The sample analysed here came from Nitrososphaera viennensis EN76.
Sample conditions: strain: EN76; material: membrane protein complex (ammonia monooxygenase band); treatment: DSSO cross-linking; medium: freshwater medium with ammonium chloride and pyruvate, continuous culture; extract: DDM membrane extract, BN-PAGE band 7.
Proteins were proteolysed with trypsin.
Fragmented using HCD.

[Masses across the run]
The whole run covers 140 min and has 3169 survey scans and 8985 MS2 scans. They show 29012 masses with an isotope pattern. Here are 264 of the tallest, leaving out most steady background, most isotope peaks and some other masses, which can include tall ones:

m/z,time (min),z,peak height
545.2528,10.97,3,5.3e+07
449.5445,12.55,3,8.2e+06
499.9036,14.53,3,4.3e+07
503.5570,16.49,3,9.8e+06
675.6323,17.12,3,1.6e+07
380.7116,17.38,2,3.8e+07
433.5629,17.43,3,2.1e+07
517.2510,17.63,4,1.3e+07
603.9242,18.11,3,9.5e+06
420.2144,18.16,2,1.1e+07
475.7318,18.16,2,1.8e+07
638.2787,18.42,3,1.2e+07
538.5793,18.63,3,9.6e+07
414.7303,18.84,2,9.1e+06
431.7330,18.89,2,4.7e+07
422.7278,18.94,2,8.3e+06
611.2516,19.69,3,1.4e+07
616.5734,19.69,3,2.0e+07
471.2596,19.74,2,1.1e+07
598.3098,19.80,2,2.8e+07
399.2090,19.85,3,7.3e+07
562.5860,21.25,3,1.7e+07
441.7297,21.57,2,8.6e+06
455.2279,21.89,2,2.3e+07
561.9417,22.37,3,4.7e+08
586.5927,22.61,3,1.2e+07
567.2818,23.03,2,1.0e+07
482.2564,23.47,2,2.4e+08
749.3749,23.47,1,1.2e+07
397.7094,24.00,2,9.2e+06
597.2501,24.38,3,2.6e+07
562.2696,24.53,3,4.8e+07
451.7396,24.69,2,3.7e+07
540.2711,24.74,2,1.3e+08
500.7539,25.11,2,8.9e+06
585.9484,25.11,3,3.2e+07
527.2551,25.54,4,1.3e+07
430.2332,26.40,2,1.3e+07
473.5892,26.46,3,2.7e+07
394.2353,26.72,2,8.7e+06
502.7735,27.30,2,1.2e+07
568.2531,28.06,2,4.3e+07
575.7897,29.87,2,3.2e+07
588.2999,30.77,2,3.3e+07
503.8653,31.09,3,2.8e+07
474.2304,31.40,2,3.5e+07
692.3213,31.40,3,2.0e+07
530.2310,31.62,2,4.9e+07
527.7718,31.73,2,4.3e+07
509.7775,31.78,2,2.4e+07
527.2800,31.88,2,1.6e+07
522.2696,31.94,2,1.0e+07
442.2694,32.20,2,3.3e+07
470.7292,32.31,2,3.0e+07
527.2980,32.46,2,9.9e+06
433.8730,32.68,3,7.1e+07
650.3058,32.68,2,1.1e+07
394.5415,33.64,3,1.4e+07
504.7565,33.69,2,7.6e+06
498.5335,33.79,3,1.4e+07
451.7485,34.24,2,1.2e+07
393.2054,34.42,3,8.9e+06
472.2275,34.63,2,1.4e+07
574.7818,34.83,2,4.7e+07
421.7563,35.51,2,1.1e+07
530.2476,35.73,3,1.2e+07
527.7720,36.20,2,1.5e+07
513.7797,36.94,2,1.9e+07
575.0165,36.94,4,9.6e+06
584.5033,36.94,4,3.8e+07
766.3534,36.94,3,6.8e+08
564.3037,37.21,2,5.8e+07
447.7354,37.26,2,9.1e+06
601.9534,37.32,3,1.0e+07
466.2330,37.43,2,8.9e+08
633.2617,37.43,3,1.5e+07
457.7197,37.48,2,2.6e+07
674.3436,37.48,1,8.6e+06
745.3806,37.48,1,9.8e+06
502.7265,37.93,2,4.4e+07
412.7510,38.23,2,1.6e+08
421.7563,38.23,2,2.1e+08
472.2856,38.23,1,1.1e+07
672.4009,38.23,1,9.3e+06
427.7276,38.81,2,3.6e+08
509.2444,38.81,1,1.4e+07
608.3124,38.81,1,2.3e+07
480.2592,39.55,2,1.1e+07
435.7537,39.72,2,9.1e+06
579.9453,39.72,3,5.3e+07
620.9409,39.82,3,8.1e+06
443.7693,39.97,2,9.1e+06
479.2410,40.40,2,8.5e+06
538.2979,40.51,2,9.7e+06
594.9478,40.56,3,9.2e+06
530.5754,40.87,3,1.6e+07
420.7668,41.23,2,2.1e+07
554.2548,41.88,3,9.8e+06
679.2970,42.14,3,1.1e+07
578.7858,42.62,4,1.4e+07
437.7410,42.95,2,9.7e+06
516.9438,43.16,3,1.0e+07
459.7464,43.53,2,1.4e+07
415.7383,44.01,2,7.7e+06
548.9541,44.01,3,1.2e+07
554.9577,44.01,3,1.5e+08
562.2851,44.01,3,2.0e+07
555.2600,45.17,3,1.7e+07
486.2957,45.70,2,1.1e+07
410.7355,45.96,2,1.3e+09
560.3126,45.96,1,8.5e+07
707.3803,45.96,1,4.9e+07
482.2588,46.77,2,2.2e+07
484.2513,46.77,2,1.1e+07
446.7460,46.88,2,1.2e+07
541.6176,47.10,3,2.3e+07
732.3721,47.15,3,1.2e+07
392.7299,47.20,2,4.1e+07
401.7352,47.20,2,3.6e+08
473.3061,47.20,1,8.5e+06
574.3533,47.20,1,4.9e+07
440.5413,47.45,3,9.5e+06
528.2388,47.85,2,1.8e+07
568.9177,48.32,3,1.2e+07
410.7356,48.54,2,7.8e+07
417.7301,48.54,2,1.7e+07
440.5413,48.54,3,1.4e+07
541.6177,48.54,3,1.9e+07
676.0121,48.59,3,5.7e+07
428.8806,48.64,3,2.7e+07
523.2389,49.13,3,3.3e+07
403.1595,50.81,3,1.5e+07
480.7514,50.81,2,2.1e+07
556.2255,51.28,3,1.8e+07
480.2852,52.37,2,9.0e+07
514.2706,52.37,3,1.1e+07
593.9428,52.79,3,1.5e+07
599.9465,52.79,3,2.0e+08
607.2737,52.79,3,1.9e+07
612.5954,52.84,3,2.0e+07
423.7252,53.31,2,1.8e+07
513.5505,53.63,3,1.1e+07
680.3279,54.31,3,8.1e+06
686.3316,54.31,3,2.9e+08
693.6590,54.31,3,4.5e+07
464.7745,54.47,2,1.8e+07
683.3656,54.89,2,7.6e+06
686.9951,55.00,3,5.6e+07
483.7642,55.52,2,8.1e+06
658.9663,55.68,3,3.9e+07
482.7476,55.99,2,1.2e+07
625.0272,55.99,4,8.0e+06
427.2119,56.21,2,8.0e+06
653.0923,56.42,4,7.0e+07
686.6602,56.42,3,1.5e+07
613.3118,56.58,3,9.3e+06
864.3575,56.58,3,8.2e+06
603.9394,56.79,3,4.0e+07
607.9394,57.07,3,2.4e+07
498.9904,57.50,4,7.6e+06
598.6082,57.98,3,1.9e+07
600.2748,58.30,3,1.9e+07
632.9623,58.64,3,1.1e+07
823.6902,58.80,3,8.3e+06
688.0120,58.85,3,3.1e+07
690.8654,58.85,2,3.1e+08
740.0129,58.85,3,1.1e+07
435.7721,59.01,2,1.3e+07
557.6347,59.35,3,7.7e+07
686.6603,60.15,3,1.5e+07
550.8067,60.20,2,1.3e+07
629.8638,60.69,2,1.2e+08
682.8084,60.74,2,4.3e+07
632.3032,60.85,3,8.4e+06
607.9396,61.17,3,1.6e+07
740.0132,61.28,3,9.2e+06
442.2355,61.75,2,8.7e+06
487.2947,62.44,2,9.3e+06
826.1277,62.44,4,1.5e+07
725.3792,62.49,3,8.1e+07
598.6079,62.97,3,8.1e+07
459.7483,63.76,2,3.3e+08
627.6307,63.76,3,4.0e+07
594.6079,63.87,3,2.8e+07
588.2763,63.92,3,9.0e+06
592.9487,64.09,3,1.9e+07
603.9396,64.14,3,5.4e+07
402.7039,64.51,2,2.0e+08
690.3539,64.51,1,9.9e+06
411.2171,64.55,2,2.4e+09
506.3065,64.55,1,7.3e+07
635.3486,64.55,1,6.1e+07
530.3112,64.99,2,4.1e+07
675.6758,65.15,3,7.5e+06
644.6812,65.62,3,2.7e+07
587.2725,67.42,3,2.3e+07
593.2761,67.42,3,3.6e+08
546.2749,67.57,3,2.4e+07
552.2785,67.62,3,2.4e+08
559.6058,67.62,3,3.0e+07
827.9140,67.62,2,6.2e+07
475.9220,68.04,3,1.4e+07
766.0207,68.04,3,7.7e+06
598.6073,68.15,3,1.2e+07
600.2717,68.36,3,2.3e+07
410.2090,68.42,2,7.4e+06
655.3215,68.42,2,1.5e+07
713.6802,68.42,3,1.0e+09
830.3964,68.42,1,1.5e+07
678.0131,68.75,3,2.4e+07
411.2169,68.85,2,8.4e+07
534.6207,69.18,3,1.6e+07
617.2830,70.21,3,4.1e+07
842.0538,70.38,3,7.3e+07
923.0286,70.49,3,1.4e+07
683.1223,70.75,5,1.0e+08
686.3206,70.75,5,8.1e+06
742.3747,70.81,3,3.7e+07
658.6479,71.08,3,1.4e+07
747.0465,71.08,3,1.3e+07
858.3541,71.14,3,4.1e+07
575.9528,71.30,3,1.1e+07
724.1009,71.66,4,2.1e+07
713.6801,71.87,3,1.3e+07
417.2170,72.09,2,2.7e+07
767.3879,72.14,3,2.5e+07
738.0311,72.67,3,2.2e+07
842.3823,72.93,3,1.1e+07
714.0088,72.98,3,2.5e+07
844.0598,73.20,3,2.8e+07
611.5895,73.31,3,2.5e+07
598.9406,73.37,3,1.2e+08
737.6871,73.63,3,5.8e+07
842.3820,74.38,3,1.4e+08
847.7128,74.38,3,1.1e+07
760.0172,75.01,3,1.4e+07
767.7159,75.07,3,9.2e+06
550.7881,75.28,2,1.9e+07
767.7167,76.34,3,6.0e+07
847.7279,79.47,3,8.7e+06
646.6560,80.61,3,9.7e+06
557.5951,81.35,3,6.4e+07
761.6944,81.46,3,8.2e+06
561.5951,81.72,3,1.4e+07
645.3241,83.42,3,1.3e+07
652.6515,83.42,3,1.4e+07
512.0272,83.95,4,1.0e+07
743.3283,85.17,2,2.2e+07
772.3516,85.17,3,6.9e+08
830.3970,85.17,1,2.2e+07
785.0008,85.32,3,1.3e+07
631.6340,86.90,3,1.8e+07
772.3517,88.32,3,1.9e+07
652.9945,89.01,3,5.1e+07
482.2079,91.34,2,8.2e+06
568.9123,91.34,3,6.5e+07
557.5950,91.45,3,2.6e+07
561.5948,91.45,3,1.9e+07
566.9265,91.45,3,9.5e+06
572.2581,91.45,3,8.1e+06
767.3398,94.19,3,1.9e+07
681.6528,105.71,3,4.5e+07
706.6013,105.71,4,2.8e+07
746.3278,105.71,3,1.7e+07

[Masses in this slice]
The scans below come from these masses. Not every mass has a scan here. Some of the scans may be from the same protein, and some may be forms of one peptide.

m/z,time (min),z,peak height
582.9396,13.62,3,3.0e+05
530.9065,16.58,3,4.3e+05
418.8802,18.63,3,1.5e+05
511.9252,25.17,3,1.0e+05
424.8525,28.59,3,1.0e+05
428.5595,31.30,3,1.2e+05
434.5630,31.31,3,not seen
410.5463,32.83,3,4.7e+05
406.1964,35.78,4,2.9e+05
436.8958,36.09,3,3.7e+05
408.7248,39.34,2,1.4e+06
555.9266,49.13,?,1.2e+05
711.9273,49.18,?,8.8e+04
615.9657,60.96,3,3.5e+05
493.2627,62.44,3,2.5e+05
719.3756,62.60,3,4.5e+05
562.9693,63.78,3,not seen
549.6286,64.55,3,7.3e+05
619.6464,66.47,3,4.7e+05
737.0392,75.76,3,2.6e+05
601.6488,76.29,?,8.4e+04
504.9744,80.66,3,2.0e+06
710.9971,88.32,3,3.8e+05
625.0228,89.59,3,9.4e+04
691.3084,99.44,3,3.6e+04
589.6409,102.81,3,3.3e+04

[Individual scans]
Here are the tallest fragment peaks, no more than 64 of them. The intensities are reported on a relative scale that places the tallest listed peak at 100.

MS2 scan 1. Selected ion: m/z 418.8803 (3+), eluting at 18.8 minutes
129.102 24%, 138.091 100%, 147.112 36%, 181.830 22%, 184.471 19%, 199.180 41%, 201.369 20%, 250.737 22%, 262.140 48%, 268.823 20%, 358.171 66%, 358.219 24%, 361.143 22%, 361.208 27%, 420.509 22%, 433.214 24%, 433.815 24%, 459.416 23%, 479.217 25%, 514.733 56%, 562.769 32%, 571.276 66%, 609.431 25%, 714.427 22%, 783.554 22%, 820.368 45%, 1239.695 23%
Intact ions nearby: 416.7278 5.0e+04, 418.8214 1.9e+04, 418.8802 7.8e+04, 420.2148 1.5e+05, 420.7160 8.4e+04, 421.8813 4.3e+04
Suggested sequence: LLAHSNEEVDK
Probability: 0.99
Protein: Uncharacterized protein (NVIE_018270, A0A060HSE2)
Matched peaks:
y1-H2O	129.10
y1	147.11
a2	199.18
y2	262.14
y3	361.21
y8(2+)	479.22
y9(2+)	514.73
y10-NH3(2+)	562.77
y10(2+)	571.28
y7	820.37

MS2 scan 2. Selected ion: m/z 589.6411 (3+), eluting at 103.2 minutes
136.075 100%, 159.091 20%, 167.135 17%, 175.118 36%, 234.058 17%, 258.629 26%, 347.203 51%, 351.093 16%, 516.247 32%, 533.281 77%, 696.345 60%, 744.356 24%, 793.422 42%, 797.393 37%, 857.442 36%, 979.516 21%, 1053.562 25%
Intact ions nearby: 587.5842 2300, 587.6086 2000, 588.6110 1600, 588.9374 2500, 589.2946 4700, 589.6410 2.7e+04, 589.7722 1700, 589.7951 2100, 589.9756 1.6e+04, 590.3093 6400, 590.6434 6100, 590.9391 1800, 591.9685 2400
Suggested sequence: IPSAM[+15.9949]LLDLTYWATR
Probability: 0.95
Protein: Ammonia-monooxygenase subunit A (amoA, F4N9Y5)
Matched peaks:
imm(Y)	136.08
imm(W)	159.09
y1	175.12
y4-NH3(2+)	258.63
y3	347.20
b5	516.25
y4	533.28
y5	696.35
y6	797.39
b8	857.44
b10-H2O	1053.56

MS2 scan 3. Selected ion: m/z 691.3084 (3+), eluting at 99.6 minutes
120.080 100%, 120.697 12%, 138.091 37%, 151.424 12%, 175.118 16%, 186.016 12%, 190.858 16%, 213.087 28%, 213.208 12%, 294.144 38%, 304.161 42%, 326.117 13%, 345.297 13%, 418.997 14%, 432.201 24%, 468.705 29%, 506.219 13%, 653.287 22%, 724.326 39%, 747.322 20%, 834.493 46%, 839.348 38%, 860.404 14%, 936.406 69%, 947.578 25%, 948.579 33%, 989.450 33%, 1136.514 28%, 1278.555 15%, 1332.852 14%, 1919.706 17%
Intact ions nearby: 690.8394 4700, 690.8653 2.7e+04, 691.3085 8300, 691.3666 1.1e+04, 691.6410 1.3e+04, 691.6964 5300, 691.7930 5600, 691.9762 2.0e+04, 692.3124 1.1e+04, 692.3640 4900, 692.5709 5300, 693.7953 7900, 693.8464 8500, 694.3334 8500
Suggested sequence: FFHWELEFPDAFSDER
Probability: 0.99
Protein: site-specific DNA-methyltransferase (adenine-specific) (NVIE_009150, A0A060HIJ7)
Matched peaks:
imm(F)	120.08
y1	175.12
internal PD	213.09
y2	304.16
b3	432.20
y8(2+)	468.71
y4	506.22
y5	653.29
y6	724.33
b5	747.32
y7	839.35
b6	860.40
y8	936.41
b7	989.45
b8	1136.51

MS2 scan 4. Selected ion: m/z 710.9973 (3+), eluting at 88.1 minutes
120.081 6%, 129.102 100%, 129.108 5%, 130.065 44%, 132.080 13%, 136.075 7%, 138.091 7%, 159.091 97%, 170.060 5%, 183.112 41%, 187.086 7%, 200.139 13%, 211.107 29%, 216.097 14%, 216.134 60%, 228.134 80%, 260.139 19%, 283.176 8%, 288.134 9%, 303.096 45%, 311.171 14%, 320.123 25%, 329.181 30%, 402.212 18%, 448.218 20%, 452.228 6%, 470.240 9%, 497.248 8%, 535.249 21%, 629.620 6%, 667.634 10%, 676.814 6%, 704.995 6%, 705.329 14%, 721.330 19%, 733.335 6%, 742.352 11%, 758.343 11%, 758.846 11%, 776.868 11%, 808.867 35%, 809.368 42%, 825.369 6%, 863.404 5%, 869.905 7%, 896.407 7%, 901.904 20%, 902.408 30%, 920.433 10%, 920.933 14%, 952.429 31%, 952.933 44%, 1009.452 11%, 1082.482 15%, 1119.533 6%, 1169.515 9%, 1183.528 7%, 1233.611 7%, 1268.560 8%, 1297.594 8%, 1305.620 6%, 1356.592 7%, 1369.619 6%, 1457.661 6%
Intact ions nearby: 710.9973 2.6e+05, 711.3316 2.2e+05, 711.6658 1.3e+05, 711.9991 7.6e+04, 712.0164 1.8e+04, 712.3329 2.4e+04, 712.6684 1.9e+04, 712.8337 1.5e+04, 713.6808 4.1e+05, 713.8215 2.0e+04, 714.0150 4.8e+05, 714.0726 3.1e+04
Suggested sequence: LNTWTYRWM[+15.9949]AAWSKWD
Probability: 0.99
Protein: Ammonia-monooxygenase subunit A (amoA, F4N9Y5)
Matched peaks:
imm(Y)	136.08
imm(W)	159.09
a2	200.14
b2-NH3	211.11
y3-NH3(2+)	216.10
internal SK	216.13
b2	228.13
internal TW-CO	260.14
internal TW	288.13
b3-H2O	311.17
y2	320.12
b3	329.18
internal WSK	402.21
y3	448.22
b4-H2O	497.25
y4	535.25
y10(2+)	676.81
precursor-H2O(3+)	705.00
precursor-NH3(3+)	705.33
y5	721.33
y11(2+)	758.34
y11(2+) iso1	758.85
y12-CH4SO(2+)	776.87
y12(2+)	808.87
y12(2+) iso1	809.37
y7	863.40
y13-CH4SO(2+)	869.91
y13(2+)	901.90
y13(2+) iso1	902.41
y14-CH4SO(2+)	920.43
y14-CH4SO(2+) iso1	920.93
y14(2+)	952.43
y14(2+) iso1	952.93
y15(2+)	1009.45

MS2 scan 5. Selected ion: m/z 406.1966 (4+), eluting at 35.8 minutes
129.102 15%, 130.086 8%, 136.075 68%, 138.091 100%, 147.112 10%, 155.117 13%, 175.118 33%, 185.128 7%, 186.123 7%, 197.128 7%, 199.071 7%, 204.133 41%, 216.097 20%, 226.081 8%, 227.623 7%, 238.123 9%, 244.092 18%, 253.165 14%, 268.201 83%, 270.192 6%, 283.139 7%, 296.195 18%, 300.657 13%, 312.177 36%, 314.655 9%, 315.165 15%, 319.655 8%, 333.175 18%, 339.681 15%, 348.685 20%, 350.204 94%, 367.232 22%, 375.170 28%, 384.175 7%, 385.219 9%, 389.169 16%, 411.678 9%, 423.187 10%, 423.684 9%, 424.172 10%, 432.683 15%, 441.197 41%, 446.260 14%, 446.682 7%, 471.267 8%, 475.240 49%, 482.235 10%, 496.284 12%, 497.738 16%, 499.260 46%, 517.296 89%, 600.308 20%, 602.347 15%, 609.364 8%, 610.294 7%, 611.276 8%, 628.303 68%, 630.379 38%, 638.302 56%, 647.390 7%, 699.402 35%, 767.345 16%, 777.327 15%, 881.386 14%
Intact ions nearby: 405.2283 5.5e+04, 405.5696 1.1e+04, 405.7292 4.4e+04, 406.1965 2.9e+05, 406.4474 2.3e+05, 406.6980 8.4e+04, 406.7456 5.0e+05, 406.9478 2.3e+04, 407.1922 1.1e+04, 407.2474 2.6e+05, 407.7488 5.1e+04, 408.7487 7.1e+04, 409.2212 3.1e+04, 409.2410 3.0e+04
Suggested sequence: LRDNELNEYYHR
Probability: 0.99
Protein: Peptide chain release factor subunit 1 (prf, A0A060HNE3)
Matched peaks:
imm(Y)	136.08
y1	175.12
y3(2+)	238.12
b2-NH3	253.17
b2	270.19
y2	312.18
b5(2+)	314.66
y4(2+)	319.66
y5(2+)	384.18
b3	385.22
y6-NH3(2+)	432.68
y6(2+)	441.20
a4	471.27
y3	475.24
b4-NH3	482.24
y7(2+)	497.74
b4	499.26
a5	600.31
b5-H2O	610.29
b5-NH3	611.28
b5	628.30
y4	638.30
y5	767.35
y6	881.39

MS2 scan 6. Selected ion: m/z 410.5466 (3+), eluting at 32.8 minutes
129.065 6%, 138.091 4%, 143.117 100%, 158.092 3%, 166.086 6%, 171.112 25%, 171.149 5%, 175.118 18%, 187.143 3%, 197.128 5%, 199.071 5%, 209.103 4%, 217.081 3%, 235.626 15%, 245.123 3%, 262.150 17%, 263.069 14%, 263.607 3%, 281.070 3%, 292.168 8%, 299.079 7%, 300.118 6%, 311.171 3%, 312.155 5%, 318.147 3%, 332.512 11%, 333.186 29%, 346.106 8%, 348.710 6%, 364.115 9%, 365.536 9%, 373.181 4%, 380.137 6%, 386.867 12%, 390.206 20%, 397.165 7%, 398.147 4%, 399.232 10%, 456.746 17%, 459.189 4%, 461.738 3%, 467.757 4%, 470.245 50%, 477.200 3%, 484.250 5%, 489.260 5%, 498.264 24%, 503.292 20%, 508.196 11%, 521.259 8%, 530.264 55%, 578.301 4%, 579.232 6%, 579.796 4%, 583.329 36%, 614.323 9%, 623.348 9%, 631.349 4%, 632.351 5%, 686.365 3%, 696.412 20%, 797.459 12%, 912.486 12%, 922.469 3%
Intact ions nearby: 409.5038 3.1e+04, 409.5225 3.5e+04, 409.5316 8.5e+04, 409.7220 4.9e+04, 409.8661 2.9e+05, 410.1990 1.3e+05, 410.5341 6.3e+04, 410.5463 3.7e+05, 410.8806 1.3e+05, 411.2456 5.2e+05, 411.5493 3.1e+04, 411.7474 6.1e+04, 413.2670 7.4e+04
Suggested sequence: AVM[+15.9949]DTLLHASR
Probability: 0.99
Protein: Tritrans,polycis-undecaprenyl-diphosphate synthase (geranylgeranyl-diphosphate specific) (uppS, A0A060HKY1)
Matched peaks:
a2	143.12
y1-NH3	158.09
b2	171.11
y1	175.12
internal DT-H2O	199.07
internal HA	209.10
internal DT	217.08
y4(2+)	235.63
y2-NH3	245.12
y2	262.15
internal M[+15.9949]D	263.07
y5(2+)	292.17
b3	318.15
y3	333.19
internal M[+15.9949]DT-H2O	346.11
y6(2+)	348.71
internal M[+15.9949]DT	364.12
y10(3+)	386.87
y7(2+)	399.23
y8(2+)	456.75
y4	470.25
internal M[+15.9949]DTL	477.20
y9-CH4SO(2+)	498.26
y9-H2O(2+)	521.26
y9(2+)	530.26
y10(2+)	579.80
y5	583.33
y6	696.41
y7	797.46
y8	912.49

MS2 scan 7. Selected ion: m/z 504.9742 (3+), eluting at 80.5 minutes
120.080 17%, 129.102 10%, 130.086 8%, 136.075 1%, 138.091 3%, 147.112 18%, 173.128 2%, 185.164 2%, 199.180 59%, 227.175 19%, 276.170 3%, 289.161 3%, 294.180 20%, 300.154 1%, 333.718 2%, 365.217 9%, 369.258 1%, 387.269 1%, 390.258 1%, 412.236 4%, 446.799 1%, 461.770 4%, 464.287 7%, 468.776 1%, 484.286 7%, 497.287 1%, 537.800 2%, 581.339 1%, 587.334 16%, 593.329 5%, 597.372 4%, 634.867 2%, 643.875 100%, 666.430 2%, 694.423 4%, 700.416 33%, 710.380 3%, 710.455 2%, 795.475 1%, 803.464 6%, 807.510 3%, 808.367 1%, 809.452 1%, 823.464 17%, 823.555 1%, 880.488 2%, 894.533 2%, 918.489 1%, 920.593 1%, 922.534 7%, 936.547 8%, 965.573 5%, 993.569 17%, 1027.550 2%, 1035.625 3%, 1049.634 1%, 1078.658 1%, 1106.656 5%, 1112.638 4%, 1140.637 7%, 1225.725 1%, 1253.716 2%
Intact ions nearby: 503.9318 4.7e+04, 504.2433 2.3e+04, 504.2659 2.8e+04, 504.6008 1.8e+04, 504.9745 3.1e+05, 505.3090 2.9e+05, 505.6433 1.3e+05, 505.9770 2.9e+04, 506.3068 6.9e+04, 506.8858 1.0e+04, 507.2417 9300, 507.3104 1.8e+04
Suggested sequence: LLLVRDPLEVAFK
Probability: 0.99
Protein: Ammonia-monooxygenase subunit A (amoA, F4N9Y5)
Matched peaks:
imm(F)	120.08
y1-H2O	129.10
y1-NH3	130.09
y1	147.11
a2	199.18
b2	227.18
y2-H2O	276.17
y2	294.18
internal EVA	300.15
y3	365.22
internal LVR	369.26
y4	464.29
internal LVRD	484.29
y9(2+)	537.80
y10(2+)	587.33
y5	593.33
y11-H2O(2+)	634.87
y11(2+)	643.88
y12(2+)	700.42
b6	710.46
y7	803.46
b7	807.51
y8	918.49
b8	920.59
b9	1049.63

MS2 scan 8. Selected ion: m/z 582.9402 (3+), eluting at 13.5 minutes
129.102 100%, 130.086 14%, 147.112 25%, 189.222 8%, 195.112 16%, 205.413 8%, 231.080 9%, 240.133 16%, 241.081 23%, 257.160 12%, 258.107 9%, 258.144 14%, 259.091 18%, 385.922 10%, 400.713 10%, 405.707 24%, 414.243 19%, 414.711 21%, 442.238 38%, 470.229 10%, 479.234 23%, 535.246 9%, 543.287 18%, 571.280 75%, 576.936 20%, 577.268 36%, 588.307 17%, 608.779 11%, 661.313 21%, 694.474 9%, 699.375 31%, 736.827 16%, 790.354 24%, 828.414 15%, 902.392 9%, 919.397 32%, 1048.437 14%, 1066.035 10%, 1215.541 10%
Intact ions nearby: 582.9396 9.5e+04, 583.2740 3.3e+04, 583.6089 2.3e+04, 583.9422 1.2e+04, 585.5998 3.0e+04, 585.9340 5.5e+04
Suggested sequence: REGVEKEEEEEQQK
Probability: 0.99
Protein: NADH-quinone oxidoreductase subunit J (nuoJ, A0A060HIP7)
Matched peaks:
y1-H2O	129.10
y1-NH3	130.09
y1	147.11
internal EE-H2O	241.08
y2-H2O	257.16
internal EQ	258.11
y2-NH3	258.14
internal EE	259.09
b7-H2O(2+)	405.71
a4	414.24
b7(2+)	414.71
b4	442.24
b8-H2O(2+)	470.23
b8(2+)	479.23
b9-NH3(2+)	535.25
a5	543.29
b5	571.28
precursor-H2O(3+)	576.94
precursor-NH3(3+)	577.27
y5	661.31
b6	699.38
b12(2+)	736.83
y6	790.35
b7	828.41
y7	919.40
y8	1048.44
b10	1215.54

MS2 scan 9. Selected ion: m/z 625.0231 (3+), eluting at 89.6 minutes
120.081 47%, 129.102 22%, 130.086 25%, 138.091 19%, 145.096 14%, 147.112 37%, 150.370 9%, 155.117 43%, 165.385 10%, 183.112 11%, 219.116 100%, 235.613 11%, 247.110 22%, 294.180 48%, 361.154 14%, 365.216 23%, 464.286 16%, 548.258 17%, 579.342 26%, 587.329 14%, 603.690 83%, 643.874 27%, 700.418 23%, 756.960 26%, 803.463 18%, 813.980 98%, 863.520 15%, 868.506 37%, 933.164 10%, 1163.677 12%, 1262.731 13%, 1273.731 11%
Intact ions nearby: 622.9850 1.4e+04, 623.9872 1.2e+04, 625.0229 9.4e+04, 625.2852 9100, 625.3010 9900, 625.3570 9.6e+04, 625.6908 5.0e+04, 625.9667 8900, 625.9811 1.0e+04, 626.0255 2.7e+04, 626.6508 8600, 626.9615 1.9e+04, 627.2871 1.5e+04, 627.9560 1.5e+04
Against scan 7, this peptide measures about 360.15 Da heavier. Shared peaks include that scan's y1, y2, y3, y4, y7 and y11(2+).
Suggested sequence: M[+15.9949]VNLLLVRDPLEVAFK
Probability: 0.99
Protein: Ammonia-monooxygenase subunit A (amoA, F4N9Y5)
Matched peaks:
imm(F)	120.08
y1-H2O	129.10
y1-NH3	130.09
y1	147.11
y3(2+)	183.11
a2	219.12
b2	247.11
y2	294.18
b3	361.15
y3	365.22
y4	464.29
precursor-CH4SO(3+)	603.69
y11(2+)	643.87
y13(2+)	756.96
y7	803.46
y14(2+)	813.98
y15(2+)	863.52
b11-H2O	1262.73

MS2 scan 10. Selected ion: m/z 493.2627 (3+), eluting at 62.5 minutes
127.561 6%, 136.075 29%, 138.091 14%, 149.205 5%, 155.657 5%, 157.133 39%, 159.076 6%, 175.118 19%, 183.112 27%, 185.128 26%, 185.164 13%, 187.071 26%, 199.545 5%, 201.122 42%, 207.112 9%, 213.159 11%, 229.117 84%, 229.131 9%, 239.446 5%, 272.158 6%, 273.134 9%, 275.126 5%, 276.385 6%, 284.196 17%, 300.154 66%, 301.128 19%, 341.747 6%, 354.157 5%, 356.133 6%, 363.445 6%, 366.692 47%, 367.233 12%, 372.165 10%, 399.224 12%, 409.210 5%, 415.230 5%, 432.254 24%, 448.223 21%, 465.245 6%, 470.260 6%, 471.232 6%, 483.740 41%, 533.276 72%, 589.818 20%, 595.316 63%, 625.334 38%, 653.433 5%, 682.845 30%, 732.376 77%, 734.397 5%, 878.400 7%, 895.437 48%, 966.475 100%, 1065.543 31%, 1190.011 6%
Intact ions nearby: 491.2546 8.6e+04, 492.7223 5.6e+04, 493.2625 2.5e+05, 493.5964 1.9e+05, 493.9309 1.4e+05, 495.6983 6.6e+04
Suggested sequence: LDALVAYHYGLSR
Probability: 0.99
Protein: site-specific DNA-methyltransferase (adenine-specific) (NVIE_009150, A0A060HIJ7)
Matched peaks:
imm(Y)	136.08
internal AL-CO	157.13
internal DA-CO	159.08
y1	175.12
internal AL	185.13
internal LV-CO	185.16
internal DA	187.07
a2	201.12
internal LV	213.16
b2	229.12
a3	272.16
internal YH-CO	273.13
internal ALV	284.20
b3	300.15
internal YH	301.13
y6(2+)	366.69
internal AYH	372.17
internal DALV	399.22
y4-NH3	415.23
y4	432.25
y7(2+)	448.22
internal VAYH	471.23
y8(2+)	483.74
y9(2+)	533.28
y10(2+)	589.82
y5	595.32
y11(2+)	625.33
y12(2+)	682.85
y6	732.38
y7	895.44
y8	966.48
y9	1065.54

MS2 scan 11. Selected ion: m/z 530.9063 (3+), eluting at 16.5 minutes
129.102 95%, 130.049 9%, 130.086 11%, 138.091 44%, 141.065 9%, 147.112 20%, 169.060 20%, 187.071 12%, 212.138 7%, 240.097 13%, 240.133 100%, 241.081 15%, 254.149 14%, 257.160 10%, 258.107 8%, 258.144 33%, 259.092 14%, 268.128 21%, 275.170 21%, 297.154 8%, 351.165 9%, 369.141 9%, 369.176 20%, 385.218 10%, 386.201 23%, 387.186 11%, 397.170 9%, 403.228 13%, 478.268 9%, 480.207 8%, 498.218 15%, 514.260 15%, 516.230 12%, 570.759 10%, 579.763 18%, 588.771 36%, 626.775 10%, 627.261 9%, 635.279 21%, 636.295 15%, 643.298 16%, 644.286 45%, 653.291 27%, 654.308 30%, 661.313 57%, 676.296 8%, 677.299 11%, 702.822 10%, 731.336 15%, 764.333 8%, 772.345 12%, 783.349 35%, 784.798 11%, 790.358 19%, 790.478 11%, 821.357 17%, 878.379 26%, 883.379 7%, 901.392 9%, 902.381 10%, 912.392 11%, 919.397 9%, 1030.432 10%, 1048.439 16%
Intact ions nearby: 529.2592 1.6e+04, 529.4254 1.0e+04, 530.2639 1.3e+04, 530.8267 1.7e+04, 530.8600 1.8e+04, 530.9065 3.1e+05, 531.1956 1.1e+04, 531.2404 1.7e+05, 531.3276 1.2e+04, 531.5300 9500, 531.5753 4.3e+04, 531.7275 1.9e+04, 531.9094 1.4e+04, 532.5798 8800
Relative to scan 8, this peptide measures about 156.10 Da lighter. Recurring here: that scan's y1, y5, y6, y7 and y8.
Suggested sequence: EGVEKEEEEEQQK
Probability: 0.99
Protein: NADH-quinone oxidoreductase subunit J (nuoJ, A0A060HIP7)
Matched peaks:
y1-H2O	129.10
y1-NH3	130.09
y2(2+)	138.09
y1	147.11
b2-H2O	169.06
b2	187.07
internal EQ-H2O	240.10
internal EE-H2O	241.08
y2-H2O	257.16
internal EQ	258.11
a3	258.14
internal EE	259.09
b3-H2O	268.13
y2	275.17
internal EKE-H2O	369.18
y3-H2O	385.22
y3-NH3	386.20
internal EKE	387.19
b4-H2O	397.17
y3	403.23
y4-H2O	514.26
internal EKEE	516.23
y9-H2O(2+)	579.76
y9(2+)	588.77
y5-H2O	643.30
y5-NH3	644.29
y10(2+)	653.29
b6-H2O	654.31
y5	661.31
y11(2+)	702.82
y12(2+)	731.34
y6-H2O	772.35
b7-H2O	783.35
y6	790.36
y7-H2O	901.39
b8-H2O	912.39
y7	919.40
y8-H2O	1030.43
y8	1048.44

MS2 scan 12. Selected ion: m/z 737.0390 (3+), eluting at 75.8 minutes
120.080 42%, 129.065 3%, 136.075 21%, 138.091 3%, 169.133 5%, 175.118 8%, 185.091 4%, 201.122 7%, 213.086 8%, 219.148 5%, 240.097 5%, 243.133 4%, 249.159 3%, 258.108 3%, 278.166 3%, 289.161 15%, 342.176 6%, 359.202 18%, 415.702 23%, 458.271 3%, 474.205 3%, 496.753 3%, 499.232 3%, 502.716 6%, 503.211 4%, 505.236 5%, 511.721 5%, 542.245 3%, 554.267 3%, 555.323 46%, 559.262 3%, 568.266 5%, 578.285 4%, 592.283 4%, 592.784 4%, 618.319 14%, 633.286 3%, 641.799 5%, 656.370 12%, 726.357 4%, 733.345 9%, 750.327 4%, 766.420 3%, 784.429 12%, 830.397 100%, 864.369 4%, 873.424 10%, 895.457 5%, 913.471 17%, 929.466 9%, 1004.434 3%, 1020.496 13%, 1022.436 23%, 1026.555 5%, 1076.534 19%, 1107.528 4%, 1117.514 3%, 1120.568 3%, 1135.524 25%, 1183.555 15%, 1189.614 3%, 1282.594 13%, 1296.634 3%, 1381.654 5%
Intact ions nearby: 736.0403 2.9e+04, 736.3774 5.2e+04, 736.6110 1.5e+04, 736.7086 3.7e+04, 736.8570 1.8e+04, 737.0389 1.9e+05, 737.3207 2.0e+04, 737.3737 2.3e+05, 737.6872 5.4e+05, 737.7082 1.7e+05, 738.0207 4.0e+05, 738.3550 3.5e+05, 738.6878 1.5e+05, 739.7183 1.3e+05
Suggested sequence: ITM[+15.9949]HLNFFYIEQTPVPSR
Probability: 0.99
Protein: site-specific DNA-methyltransferase (adenine-specific) (NVIE_009150, A0A060HIJ7)
Matched peaks:
imm(F)	120.08
imm(Y)	136.08
y1	175.12
internal PS	185.09
internal EQ-H2O	240.10
internal IE	243.13
internal EQ	258.11
y5(2+)	278.17
y3-NH3	342.18
y3	359.20
y4	458.27
b4	499.23
y5	555.32
b9(2+)	592.28
b9(2+) iso1	592.78
y6	656.37
b6	726.36
y7-H2O	766.42
y7	784.43
b7	873.42
y8-H2O	895.46
y8	913.47
b8	1020.50
y9	1026.56
b9	1183.56
y10	1189.61
b10	1296.63

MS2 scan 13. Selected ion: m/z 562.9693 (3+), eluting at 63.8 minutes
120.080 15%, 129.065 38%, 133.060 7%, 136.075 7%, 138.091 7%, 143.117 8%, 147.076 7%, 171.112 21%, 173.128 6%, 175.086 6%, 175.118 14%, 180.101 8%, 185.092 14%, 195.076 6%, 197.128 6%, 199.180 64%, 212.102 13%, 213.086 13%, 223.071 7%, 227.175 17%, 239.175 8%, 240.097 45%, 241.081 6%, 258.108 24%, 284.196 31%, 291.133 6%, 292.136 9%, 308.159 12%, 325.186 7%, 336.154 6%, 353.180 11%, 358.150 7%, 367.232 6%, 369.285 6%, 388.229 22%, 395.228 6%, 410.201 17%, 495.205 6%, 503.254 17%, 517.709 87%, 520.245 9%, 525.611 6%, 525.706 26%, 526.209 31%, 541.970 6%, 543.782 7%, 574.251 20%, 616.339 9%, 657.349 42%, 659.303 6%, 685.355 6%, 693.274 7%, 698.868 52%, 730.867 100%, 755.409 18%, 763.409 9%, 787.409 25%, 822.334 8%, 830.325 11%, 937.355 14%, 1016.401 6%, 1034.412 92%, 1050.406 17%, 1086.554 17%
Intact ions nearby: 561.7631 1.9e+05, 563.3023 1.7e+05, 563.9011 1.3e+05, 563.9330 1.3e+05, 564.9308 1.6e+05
Suggested sequence: LLM[+15.9949]ARPPEFLDVNR
Probability: 0.99
Protein: HTH bat-type domain-containing protein (NVIE_012650, A0A060HJ00)
Matched peaks:
imm(F)	120.08
y1	175.12
a2	199.18
b2	227.18
y3	388.23
y4	503.25
y9(2+)	543.78
y5	616.34
y11(2+)	657.35
y12-CH4SO(2+)	698.87
y12(2+)	730.87
y13-CH4SO(2+)	755.41
y6	763.41
y13(2+)	787.41
y9	1086.55

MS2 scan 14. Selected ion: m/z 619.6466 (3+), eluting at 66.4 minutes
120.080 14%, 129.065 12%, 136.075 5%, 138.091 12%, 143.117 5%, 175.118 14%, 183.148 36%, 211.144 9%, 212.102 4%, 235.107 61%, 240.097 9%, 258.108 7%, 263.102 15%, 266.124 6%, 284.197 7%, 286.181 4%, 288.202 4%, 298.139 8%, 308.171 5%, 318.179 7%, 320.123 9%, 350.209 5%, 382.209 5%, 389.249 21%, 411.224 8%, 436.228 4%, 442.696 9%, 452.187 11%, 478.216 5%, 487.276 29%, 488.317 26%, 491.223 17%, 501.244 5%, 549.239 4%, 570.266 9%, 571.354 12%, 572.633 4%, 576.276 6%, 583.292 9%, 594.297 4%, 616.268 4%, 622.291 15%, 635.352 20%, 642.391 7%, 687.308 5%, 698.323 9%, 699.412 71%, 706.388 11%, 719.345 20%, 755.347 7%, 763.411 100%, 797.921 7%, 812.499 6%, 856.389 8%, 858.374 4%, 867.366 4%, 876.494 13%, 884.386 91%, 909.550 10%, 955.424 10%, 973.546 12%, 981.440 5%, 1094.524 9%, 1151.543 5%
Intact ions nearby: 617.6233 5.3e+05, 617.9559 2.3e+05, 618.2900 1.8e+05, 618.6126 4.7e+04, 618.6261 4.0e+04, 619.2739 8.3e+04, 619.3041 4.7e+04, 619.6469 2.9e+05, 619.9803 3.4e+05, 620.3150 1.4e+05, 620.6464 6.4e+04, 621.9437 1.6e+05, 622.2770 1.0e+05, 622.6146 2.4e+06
Suggested sequence: DFGIHQGEPIGAM[+15.9949]VTLR
Probability: 0.99
Protein: Large ribosomal subunit protein uL5 (rpl5p, A0A060HM94)
Matched peaks:
imm(F)	120.08
internal GA	129.07
y1	175.12
internal PI-CO	183.15
internal PI	211.14
a2	235.11
b2	263.10
internal HQ	266.12
y5-CH4SO(2+)	286.18
y2	288.20
internal GIH	308.17
y5(2+)	318.18
b3	320.12
y7-CH4SO(2+)	350.21
y7(2+)	382.21
y3	389.25
internal GIHQ	436.23
b8(2+)	442.70
internal HQGE	452.19
y9(2+)	487.28
y4	488.32
b9(2+)	491.22
b5	570.27
y5-CH4SO	571.35
b11(2+)	576.28
y5	635.35
y6-CH4SO	642.39
b6	698.32
y7-CH4SO	699.41
y6	706.39
b7	755.35
y7	763.41
y15(2+)	797.92
y8-CH4SO	812.50
a8	856.39
b8-NH3	867.37
y8	876.49
b8	884.39
y9-CH4SO	909.55
y9	973.55
b9	981.44
b10	1094.52
b11	1151.54

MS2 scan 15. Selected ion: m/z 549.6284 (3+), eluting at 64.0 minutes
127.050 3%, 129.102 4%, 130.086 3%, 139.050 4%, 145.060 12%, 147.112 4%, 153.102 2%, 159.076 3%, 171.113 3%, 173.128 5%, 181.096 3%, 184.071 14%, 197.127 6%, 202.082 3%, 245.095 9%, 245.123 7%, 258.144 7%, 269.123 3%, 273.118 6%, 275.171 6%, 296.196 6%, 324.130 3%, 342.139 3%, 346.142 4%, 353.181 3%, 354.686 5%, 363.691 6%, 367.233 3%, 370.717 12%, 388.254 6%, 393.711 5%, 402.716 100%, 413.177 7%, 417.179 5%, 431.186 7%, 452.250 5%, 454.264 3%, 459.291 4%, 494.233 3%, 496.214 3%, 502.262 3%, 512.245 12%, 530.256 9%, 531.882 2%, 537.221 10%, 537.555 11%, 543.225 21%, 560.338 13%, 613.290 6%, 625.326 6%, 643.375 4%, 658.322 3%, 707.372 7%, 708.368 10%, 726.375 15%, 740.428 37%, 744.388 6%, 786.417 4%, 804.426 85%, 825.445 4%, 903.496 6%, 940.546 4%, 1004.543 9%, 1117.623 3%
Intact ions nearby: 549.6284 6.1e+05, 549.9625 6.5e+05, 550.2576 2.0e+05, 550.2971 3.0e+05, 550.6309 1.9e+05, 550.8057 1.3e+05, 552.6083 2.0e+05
Suggested sequence: GSGASAVLTVPM[+15.9949]TALGAK
Probability: 0.99
Protein: Ammonia-monooxygenase subunit A (amoA, F4N9Y5)
Matched peaks:
b2-H2O	127.05
y1-H2O	129.10
y1-NH3	130.09
b2	145.06
y1	147.11
internal AS	159.08
internal AV	171.11
b3-H2O	184.07
internal VP	197.13
b3	202.08
internal PM[+15.9949]	245.10
a4	245.12
y3-NH3	258.14
b4	273.12
y3	275.17
b5-H2O	342.14
internal PM[+15.9949]T	346.14
y8-CH4SO(2+)	370.72
y4	388.25
y8-H2O(2+)	393.71
y8(2+)	402.72
b6-H2O	413.18
internal PM[+15.9949]TA	417.18
b6	431.19
y9(2+)	452.25
y5	459.29
a7	502.26
b7-H2O	512.25
b7	530.26
y6	560.34
b8-H2O	625.33
y7-CH4SO	643.38
y7	707.37
b9-H2O	726.38
y8-CH4SO	740.43
b9	744.39
y8-H2O	786.42
y8	804.43
b10-H2O	825.45
y9	903.50
y10-CH4SO	940.55
y10	1004.54
y11	1117.62

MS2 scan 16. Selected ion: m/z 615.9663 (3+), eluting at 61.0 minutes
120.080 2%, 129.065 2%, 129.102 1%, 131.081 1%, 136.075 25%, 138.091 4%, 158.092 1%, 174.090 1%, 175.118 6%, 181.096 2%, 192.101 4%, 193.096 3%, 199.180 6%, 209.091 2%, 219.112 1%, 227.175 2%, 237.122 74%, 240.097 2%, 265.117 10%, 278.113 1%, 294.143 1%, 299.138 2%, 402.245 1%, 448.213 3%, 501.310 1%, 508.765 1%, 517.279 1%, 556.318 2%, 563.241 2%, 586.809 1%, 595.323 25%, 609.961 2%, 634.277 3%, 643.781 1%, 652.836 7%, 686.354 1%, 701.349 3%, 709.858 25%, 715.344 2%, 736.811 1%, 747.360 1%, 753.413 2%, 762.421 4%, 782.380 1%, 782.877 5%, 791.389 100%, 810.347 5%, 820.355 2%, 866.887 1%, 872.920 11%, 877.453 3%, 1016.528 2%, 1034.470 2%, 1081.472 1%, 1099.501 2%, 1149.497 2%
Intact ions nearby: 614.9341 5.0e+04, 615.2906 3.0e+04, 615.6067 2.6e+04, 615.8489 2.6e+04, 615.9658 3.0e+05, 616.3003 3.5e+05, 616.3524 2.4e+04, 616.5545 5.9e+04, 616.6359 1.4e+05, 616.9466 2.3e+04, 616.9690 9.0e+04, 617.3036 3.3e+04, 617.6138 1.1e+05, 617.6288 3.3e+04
Suggested sequence: TYYNDGVRDFNVNLR
Probability: 0.99
Protein: LemA family protein (NVIE_017520, A0A060HLB9)
Matched peaks:
imm(F)	120.08
imm(Y)	136.08
y1-NH3	158.09
y1	175.12
a2	237.12
b2	265.12
internal YN	278.11
y3	402.25
y4	501.31
y8-NH3(2+)	508.77
y8(2+)	517.28
y10-NH3(2+)	586.81
y10(2+)	595.32
precursor-H2O(3+)	609.96
y11(2+)	652.84
y12-NH3(2+)	701.35
y12(2+)	709.86
y6	762.42
y13-H2O(2+)	782.38
y13-NH3(2+)	782.88
y13(2+)	791.39
y14(2+)	872.92
y7	877.45
y8-NH3	1016.53

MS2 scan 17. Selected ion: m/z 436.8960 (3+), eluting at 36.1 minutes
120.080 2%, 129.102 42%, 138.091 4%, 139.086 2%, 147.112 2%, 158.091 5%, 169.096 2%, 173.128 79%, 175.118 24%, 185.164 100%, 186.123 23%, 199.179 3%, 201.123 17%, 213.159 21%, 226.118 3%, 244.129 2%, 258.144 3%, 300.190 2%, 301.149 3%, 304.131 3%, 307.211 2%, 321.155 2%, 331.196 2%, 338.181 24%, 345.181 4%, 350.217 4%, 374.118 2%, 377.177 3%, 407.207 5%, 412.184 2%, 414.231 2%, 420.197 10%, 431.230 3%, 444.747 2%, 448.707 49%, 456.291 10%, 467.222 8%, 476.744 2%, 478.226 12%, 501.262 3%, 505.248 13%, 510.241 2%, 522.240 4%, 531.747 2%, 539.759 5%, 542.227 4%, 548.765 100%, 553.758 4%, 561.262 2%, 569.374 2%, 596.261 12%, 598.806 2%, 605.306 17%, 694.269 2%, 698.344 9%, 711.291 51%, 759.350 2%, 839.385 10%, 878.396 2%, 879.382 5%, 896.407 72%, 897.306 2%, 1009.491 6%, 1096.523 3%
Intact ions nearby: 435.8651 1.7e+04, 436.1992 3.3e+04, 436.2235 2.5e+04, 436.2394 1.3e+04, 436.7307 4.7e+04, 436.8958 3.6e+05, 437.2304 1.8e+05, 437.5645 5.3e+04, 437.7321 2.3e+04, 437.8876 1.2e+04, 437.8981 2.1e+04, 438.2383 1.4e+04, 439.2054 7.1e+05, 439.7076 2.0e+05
Suggested sequence: VISLGKDEEYR
Probability: 0.99
Protein: Putative ubiquinone/menaquinone biosynthesis methyltransferase UbiE (ubiE2, A0A060HGL7)
Matched peaks:
y1-NH3	158.09
internal IS-CO	173.13
y1	175.12
a2	185.16
internal GK	186.12
internal IS	201.12
b2	213.16
internal KD	244.13
internal SLG	258.14
b3	300.19
internal GKD	301.15
y2-NH3	321.16
y2	338.18
internal DEE	374.12
internal LGKD	414.23
y6(2+)	420.20
y7(2+)	448.71
y3	467.22
y8(2+)	505.25
y9-H2O(2+)	539.76
y9(2+)	548.77
y4	596.26
y10(2+)	605.31
y5-NH3	694.27
y5	711.29
y6	839.39
y7-H2O	878.40
y7-NH3	879.38
y7	896.41
y8	1009.49
y9	1096.52

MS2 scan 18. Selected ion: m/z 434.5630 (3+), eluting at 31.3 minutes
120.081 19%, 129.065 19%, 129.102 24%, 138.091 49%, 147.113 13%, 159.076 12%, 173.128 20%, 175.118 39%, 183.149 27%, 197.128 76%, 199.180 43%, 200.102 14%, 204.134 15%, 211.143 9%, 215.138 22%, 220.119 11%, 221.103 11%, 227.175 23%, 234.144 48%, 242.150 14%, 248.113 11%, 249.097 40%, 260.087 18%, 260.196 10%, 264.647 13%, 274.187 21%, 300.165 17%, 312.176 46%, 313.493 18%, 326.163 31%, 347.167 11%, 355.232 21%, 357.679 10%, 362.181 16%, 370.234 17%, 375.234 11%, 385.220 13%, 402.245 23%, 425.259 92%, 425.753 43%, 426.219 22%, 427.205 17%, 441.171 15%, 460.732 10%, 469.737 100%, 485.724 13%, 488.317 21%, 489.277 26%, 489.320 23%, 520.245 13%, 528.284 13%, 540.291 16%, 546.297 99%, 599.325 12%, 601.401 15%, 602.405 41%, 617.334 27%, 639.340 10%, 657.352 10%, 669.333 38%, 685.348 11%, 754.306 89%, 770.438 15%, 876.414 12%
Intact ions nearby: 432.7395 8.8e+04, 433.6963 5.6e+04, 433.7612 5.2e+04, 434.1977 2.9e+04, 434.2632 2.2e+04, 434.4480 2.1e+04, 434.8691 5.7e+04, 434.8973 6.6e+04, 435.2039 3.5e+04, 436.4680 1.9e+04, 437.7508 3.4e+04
Suggested sequence: LLQASGDAGSQVR
Probability: 0.99
Protein: Uncharacterized protein (NVIE_020090, A0A060HM57)
Matched peaks:
y1	175.12
a2	199.18
b2	227.18
internal SGD	260.09
y5-H2O(2+)	264.65
y2	274.19
y6-H2O(2+)	300.17
b3	355.23
y7-H2O(2+)	357.68
y3-NH3	385.22
y3	402.25
y4	489.28
y5-H2O	528.28
y5	546.30
y6-H2O	599.33
y6	617.33
a7	657.35
b7	685.35
y9	876.41

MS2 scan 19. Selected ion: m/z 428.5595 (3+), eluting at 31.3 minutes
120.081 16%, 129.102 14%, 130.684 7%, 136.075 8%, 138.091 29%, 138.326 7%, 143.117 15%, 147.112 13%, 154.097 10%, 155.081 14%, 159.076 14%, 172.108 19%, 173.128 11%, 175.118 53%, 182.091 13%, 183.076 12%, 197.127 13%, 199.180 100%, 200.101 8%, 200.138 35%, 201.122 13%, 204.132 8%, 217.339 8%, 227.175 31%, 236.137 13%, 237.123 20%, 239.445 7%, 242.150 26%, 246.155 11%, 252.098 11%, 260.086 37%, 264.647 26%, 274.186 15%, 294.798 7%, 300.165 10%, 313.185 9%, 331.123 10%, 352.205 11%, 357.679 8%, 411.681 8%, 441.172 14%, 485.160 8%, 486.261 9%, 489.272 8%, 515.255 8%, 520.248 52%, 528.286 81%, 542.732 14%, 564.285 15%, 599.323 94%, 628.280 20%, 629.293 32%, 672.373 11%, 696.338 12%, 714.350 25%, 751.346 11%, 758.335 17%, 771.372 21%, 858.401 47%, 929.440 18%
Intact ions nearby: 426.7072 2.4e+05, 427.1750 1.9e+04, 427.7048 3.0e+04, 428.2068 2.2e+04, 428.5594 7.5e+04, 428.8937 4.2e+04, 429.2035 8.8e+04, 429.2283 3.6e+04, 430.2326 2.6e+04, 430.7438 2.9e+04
Against scan 18, the neutral mass is about 18.01 Da lighter. The peaks in common include scan 18's b2, y1 and y2. Shifted by that mass: scan 18's y5 to 528.29, y6 to 599.32, y9 to 858.40.
Suggested sequence: LLQASGDAGS[-18.0106]QVR
Probability: 0.80
Next best: other (0.20)
Protein: Uncharacterized protein (NVIE_020090, A0A060HM57), if the peptide is right
Matched peaks:
internal AS	159.08
internal QA-CO	172.11
y1	175.12
a2	199.18
internal QA	200.10
b2	227.18
y4(2+)	236.14
internal LQ	242.15
internal SGD	260.09
y5(2+)	264.65
y2	274.19
y6(2+)	300.17
internal LQA	313.19
internal ASGD	331.12
y7(2+)	357.68
y11-H2O(2+)	520.25
y5	528.29
y6	599.32
y7-H2O	696.34
y7	714.35
y8	771.37
y9	858.40
y10	929.44

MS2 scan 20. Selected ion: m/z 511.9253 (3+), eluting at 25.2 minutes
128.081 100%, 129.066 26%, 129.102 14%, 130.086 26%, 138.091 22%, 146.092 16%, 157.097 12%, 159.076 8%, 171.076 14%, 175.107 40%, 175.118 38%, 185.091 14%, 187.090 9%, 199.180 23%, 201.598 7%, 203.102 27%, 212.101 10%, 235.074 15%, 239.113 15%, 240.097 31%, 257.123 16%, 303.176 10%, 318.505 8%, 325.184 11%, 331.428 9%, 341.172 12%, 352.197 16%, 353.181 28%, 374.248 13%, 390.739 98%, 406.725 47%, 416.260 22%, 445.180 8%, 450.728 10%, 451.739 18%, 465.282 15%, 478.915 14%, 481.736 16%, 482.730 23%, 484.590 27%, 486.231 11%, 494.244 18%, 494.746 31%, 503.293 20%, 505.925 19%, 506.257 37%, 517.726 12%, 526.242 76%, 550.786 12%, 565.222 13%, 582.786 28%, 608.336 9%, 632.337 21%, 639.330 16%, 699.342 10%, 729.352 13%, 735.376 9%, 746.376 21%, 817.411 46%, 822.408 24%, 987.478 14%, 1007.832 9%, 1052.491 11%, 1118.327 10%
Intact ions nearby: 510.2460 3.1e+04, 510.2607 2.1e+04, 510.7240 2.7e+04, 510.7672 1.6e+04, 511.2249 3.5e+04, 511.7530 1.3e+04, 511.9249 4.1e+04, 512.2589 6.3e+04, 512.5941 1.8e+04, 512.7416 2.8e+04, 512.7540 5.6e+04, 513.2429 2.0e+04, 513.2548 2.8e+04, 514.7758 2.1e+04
Suggested sequence: QQIISM[+15.9949]ANEEAKR
Probability: 0.99
Protein: Uncharacterized protein (NVIE_018270, A0A060HSE2)
Matched peaks:
y1	175.12
b2-H2O	239.11
b2-NH3	240.10
b2	257.12
b3-H2O	352.20
b3-NH3	353.18
y3	374.25
y8-CH4SO(2+)	450.73
b4-H2O	465.28
y8(2+)	482.73
y9-CH4SO(2+)	494.24
y4	503.29
precursor-H2O(3+)	505.93
precursor-NH3(3+)	506.26
y9-NH3(2+)	517.73
y9(2+)	526.24
y10-CH4SO(2+)	550.79
y10(2+)	582.79
y5	632.34
y11(2+)	639.33
b6-H2O	699.34
y6-NH3	729.35
y6	746.38
y7	817.41
y9-CH4SO	987.48

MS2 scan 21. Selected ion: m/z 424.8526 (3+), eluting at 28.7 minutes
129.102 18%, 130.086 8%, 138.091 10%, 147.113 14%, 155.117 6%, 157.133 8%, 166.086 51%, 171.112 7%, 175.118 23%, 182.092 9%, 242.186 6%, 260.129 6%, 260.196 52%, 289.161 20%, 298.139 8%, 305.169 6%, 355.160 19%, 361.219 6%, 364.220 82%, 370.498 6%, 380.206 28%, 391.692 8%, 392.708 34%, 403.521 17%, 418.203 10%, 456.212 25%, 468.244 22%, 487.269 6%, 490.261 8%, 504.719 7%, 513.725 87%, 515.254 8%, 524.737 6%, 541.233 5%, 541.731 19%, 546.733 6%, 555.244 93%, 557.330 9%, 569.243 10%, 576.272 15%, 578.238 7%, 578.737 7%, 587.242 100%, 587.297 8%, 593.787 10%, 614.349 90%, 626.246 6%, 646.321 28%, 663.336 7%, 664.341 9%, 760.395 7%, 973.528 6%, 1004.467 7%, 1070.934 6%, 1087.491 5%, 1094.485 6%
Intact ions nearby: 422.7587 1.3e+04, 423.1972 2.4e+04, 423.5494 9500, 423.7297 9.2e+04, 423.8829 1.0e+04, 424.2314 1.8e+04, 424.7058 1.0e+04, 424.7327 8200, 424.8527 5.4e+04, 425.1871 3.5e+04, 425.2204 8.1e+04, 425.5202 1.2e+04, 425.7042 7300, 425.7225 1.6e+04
Suggested sequence: VM[+15.9949]DELAGTENR, carrying a sodium ion in place of a proton (+21.982 Da) at an undetermined site
Probability: 0.90
Protein: LemA family protein (NVIE_017520, A0A060HLB9)
Matched peaks:
y1	175.12
y4(2+)	260.13
y2	289.16
b3-CH4SO	298.14
precursor-CH4SO(3+)	403.52
y3	418.20
y8(2+)	456.21
y9-H2O(2+)	504.72
y9(2+)	513.73
y10-CH4SO(2+)	555.24
y5	576.27
y10-H2O(2+)	578.24
y10-H2O(2+) iso1	578.74
y10(2+)	587.24
b5	626.25
y7	760.40

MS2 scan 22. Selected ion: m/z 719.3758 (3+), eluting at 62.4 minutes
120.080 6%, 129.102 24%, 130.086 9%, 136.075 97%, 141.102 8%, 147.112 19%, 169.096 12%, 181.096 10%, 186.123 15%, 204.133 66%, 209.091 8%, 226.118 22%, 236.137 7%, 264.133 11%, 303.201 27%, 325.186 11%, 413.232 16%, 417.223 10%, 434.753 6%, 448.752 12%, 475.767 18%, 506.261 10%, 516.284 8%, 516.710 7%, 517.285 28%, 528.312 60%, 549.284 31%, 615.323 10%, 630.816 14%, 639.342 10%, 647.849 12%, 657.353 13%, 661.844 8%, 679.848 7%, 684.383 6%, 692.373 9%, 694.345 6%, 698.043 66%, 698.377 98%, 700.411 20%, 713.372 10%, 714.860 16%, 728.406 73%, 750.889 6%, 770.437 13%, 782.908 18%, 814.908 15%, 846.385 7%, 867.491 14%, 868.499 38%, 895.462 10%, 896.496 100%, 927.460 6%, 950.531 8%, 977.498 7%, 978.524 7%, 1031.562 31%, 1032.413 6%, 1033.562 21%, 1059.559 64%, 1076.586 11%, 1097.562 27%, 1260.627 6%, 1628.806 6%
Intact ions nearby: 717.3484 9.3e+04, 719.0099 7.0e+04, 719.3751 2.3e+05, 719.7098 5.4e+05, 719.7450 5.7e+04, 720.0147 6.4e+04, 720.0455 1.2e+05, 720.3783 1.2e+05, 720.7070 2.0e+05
Suggested sequence: YPRPTLPAYM[+15.9949]T[-18.0106]PIEPQVGK
Probability: 0.90
Protein: Ammonia-monooxygenase subunit A (amoA, F4N9Y5)
Matched peaks:
y1-H2O	129.10
y1-NH3	130.09
imm(Y)	136.08
internal PA-CO	141.10
y1	147.11
internal PA	169.10
internal T[-18.0106]P	181.10
y2-H2O	186.12
y2	204.13
internal PQ	226.12
y3	303.20
internal PQV	325.19
b7(2+)	413.23
b3	417.22
b8(2+)	448.75
y9(2+)	475.77
y10-CH4SO(2+)	517.29
y5	528.31
y10(2+)	549.28
b5	615.32
y11(2+)	630.82
y6-H2O	639.34
y6	657.35
precursor-CH4SO(3+)	698.04
precursor-CH4SO(3+) iso1	698.38
a6	700.41
precursor-H2O(3+)	713.37
y13(2+)	714.86
b6	728.41
y7	770.44
b14(2+)	814.91
y8	867.49
a8	868.50
b8	896.50
b16(2+)	927.46
y9	950.53
a9	1031.56
y10-CH4SO	1033.56
b9	1059.56
y10	1097.56
y11	1260.63
b14	1628.81

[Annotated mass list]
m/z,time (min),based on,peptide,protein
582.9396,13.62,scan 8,REGVEKEEEEEQQK,nuoJ
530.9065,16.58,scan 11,EGVEKEEEEEQQK,nuoJ
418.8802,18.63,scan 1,LLAHSNEEVDK,Uncharacterized protein (A0A060HSE2)
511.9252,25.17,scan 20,QQIISM[+15.9949]ANEEAKR,Uncharacterized protein (A0A060HSE2)
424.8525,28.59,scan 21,VM[+15.9949]DELAGTENR + a sodium ion in place of a proton (+21.982 Da) (site open),LemA family protein (A0A060HLB9)
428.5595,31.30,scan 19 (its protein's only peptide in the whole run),LLQASGDAGS[-18.0106]QVR (uncertain),"Uncharacterized protein (A0A060HM57), if the peptide is right (rests on one peptide)"
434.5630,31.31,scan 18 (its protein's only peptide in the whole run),LLQASGDAGSQVR,Uncharacterized protein (A0A060HM57) (rests on one peptide)
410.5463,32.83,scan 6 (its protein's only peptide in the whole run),AVM[+15.9949]DTLLHASR,uppS (rests on one peptide)
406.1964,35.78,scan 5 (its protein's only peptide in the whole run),LRDNELNEYYHR,prf (rests on one peptide)
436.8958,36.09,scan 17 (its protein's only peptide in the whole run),VISLGKDEEYR,ubiE2 (rests on one peptide)
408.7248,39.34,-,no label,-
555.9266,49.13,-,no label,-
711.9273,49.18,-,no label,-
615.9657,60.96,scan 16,TYYNDGVRDFNVNLR,LemA family protein (A0A060HLB9)
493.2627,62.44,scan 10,LDALVAYHYGLSR,site-specific DNA-methyltransferase (adenine-specific) (A0A060HIJ7)
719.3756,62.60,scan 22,YPRPTLPAYM[+15.9949]T[-18.0106]PIEPQVGK,amoA
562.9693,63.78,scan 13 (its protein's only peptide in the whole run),LLM[+15.9949]ARPPEFLDVNR,HTH bat-type domain-containing protein (A0A060HJ00) (rests on one peptide)
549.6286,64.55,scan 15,GSGASAVLTVPM[+15.9949]TALGAK,amoA
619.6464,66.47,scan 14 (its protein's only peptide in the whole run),DFGIHQGEPIGAM[+15.9949]VTLR,rpl5p (rests on one peptide)
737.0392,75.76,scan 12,ITM[+15.9949]HLNFFYIEQTPVPSR,site-specific DNA-methyltransferase (adenine-specific) (A0A060HIJ7)
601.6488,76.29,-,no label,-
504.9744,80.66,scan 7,LLLVRDPLEVAFK,amoA
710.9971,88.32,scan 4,LNTWTYRWM[+15.9949]AAWSKWD,amoA
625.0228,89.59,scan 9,M[+15.9949]VNLLLVRDPLEVAFK,amoA
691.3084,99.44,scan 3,FFHWELEFPDAFSDER,site-specific DNA-methyltransferase (adenine-specific) (A0A060HIJ7)
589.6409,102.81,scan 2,IPSAM[+15.9949]LLDLTYWATR,amoA

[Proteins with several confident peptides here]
- Scans 1 and 20: 2 peptides of Uncharacterized protein (NVIE_018270, A0A060HSE2). These scans cover residues 44-54 and 57-69 of its 143 residues.
- Scans 2, 4, 7, 9, 15 and 22: 6 peptides of Ammonia-monooxygenase subunit A (amoA, F4N9Y5). These scans cover residues 103-117, 140-174 and 183-216 of its 216 residues.
- Scans 3, 10 and 12: 3 peptides of site-specific DNA-methyltransferase (adenine-specific) (NVIE_009150, A0A060HIJ7). These scans cover residues 855-870, 1250-1267 and 1316-1328 of its 1383 residues.
- Scans 8 and 11: 2 peptides of NADH-quinone oxidoreductase subunit J (nuoJ, A0A060HIP7). These scans cover residues 161-174 of its 174 residues.
- Scans 16 and 21: 2 peptides of LemA family protein (NVIE_017520, A0A060HLB9). These scans cover residues 129-139 and 145-159 of its 204 residues.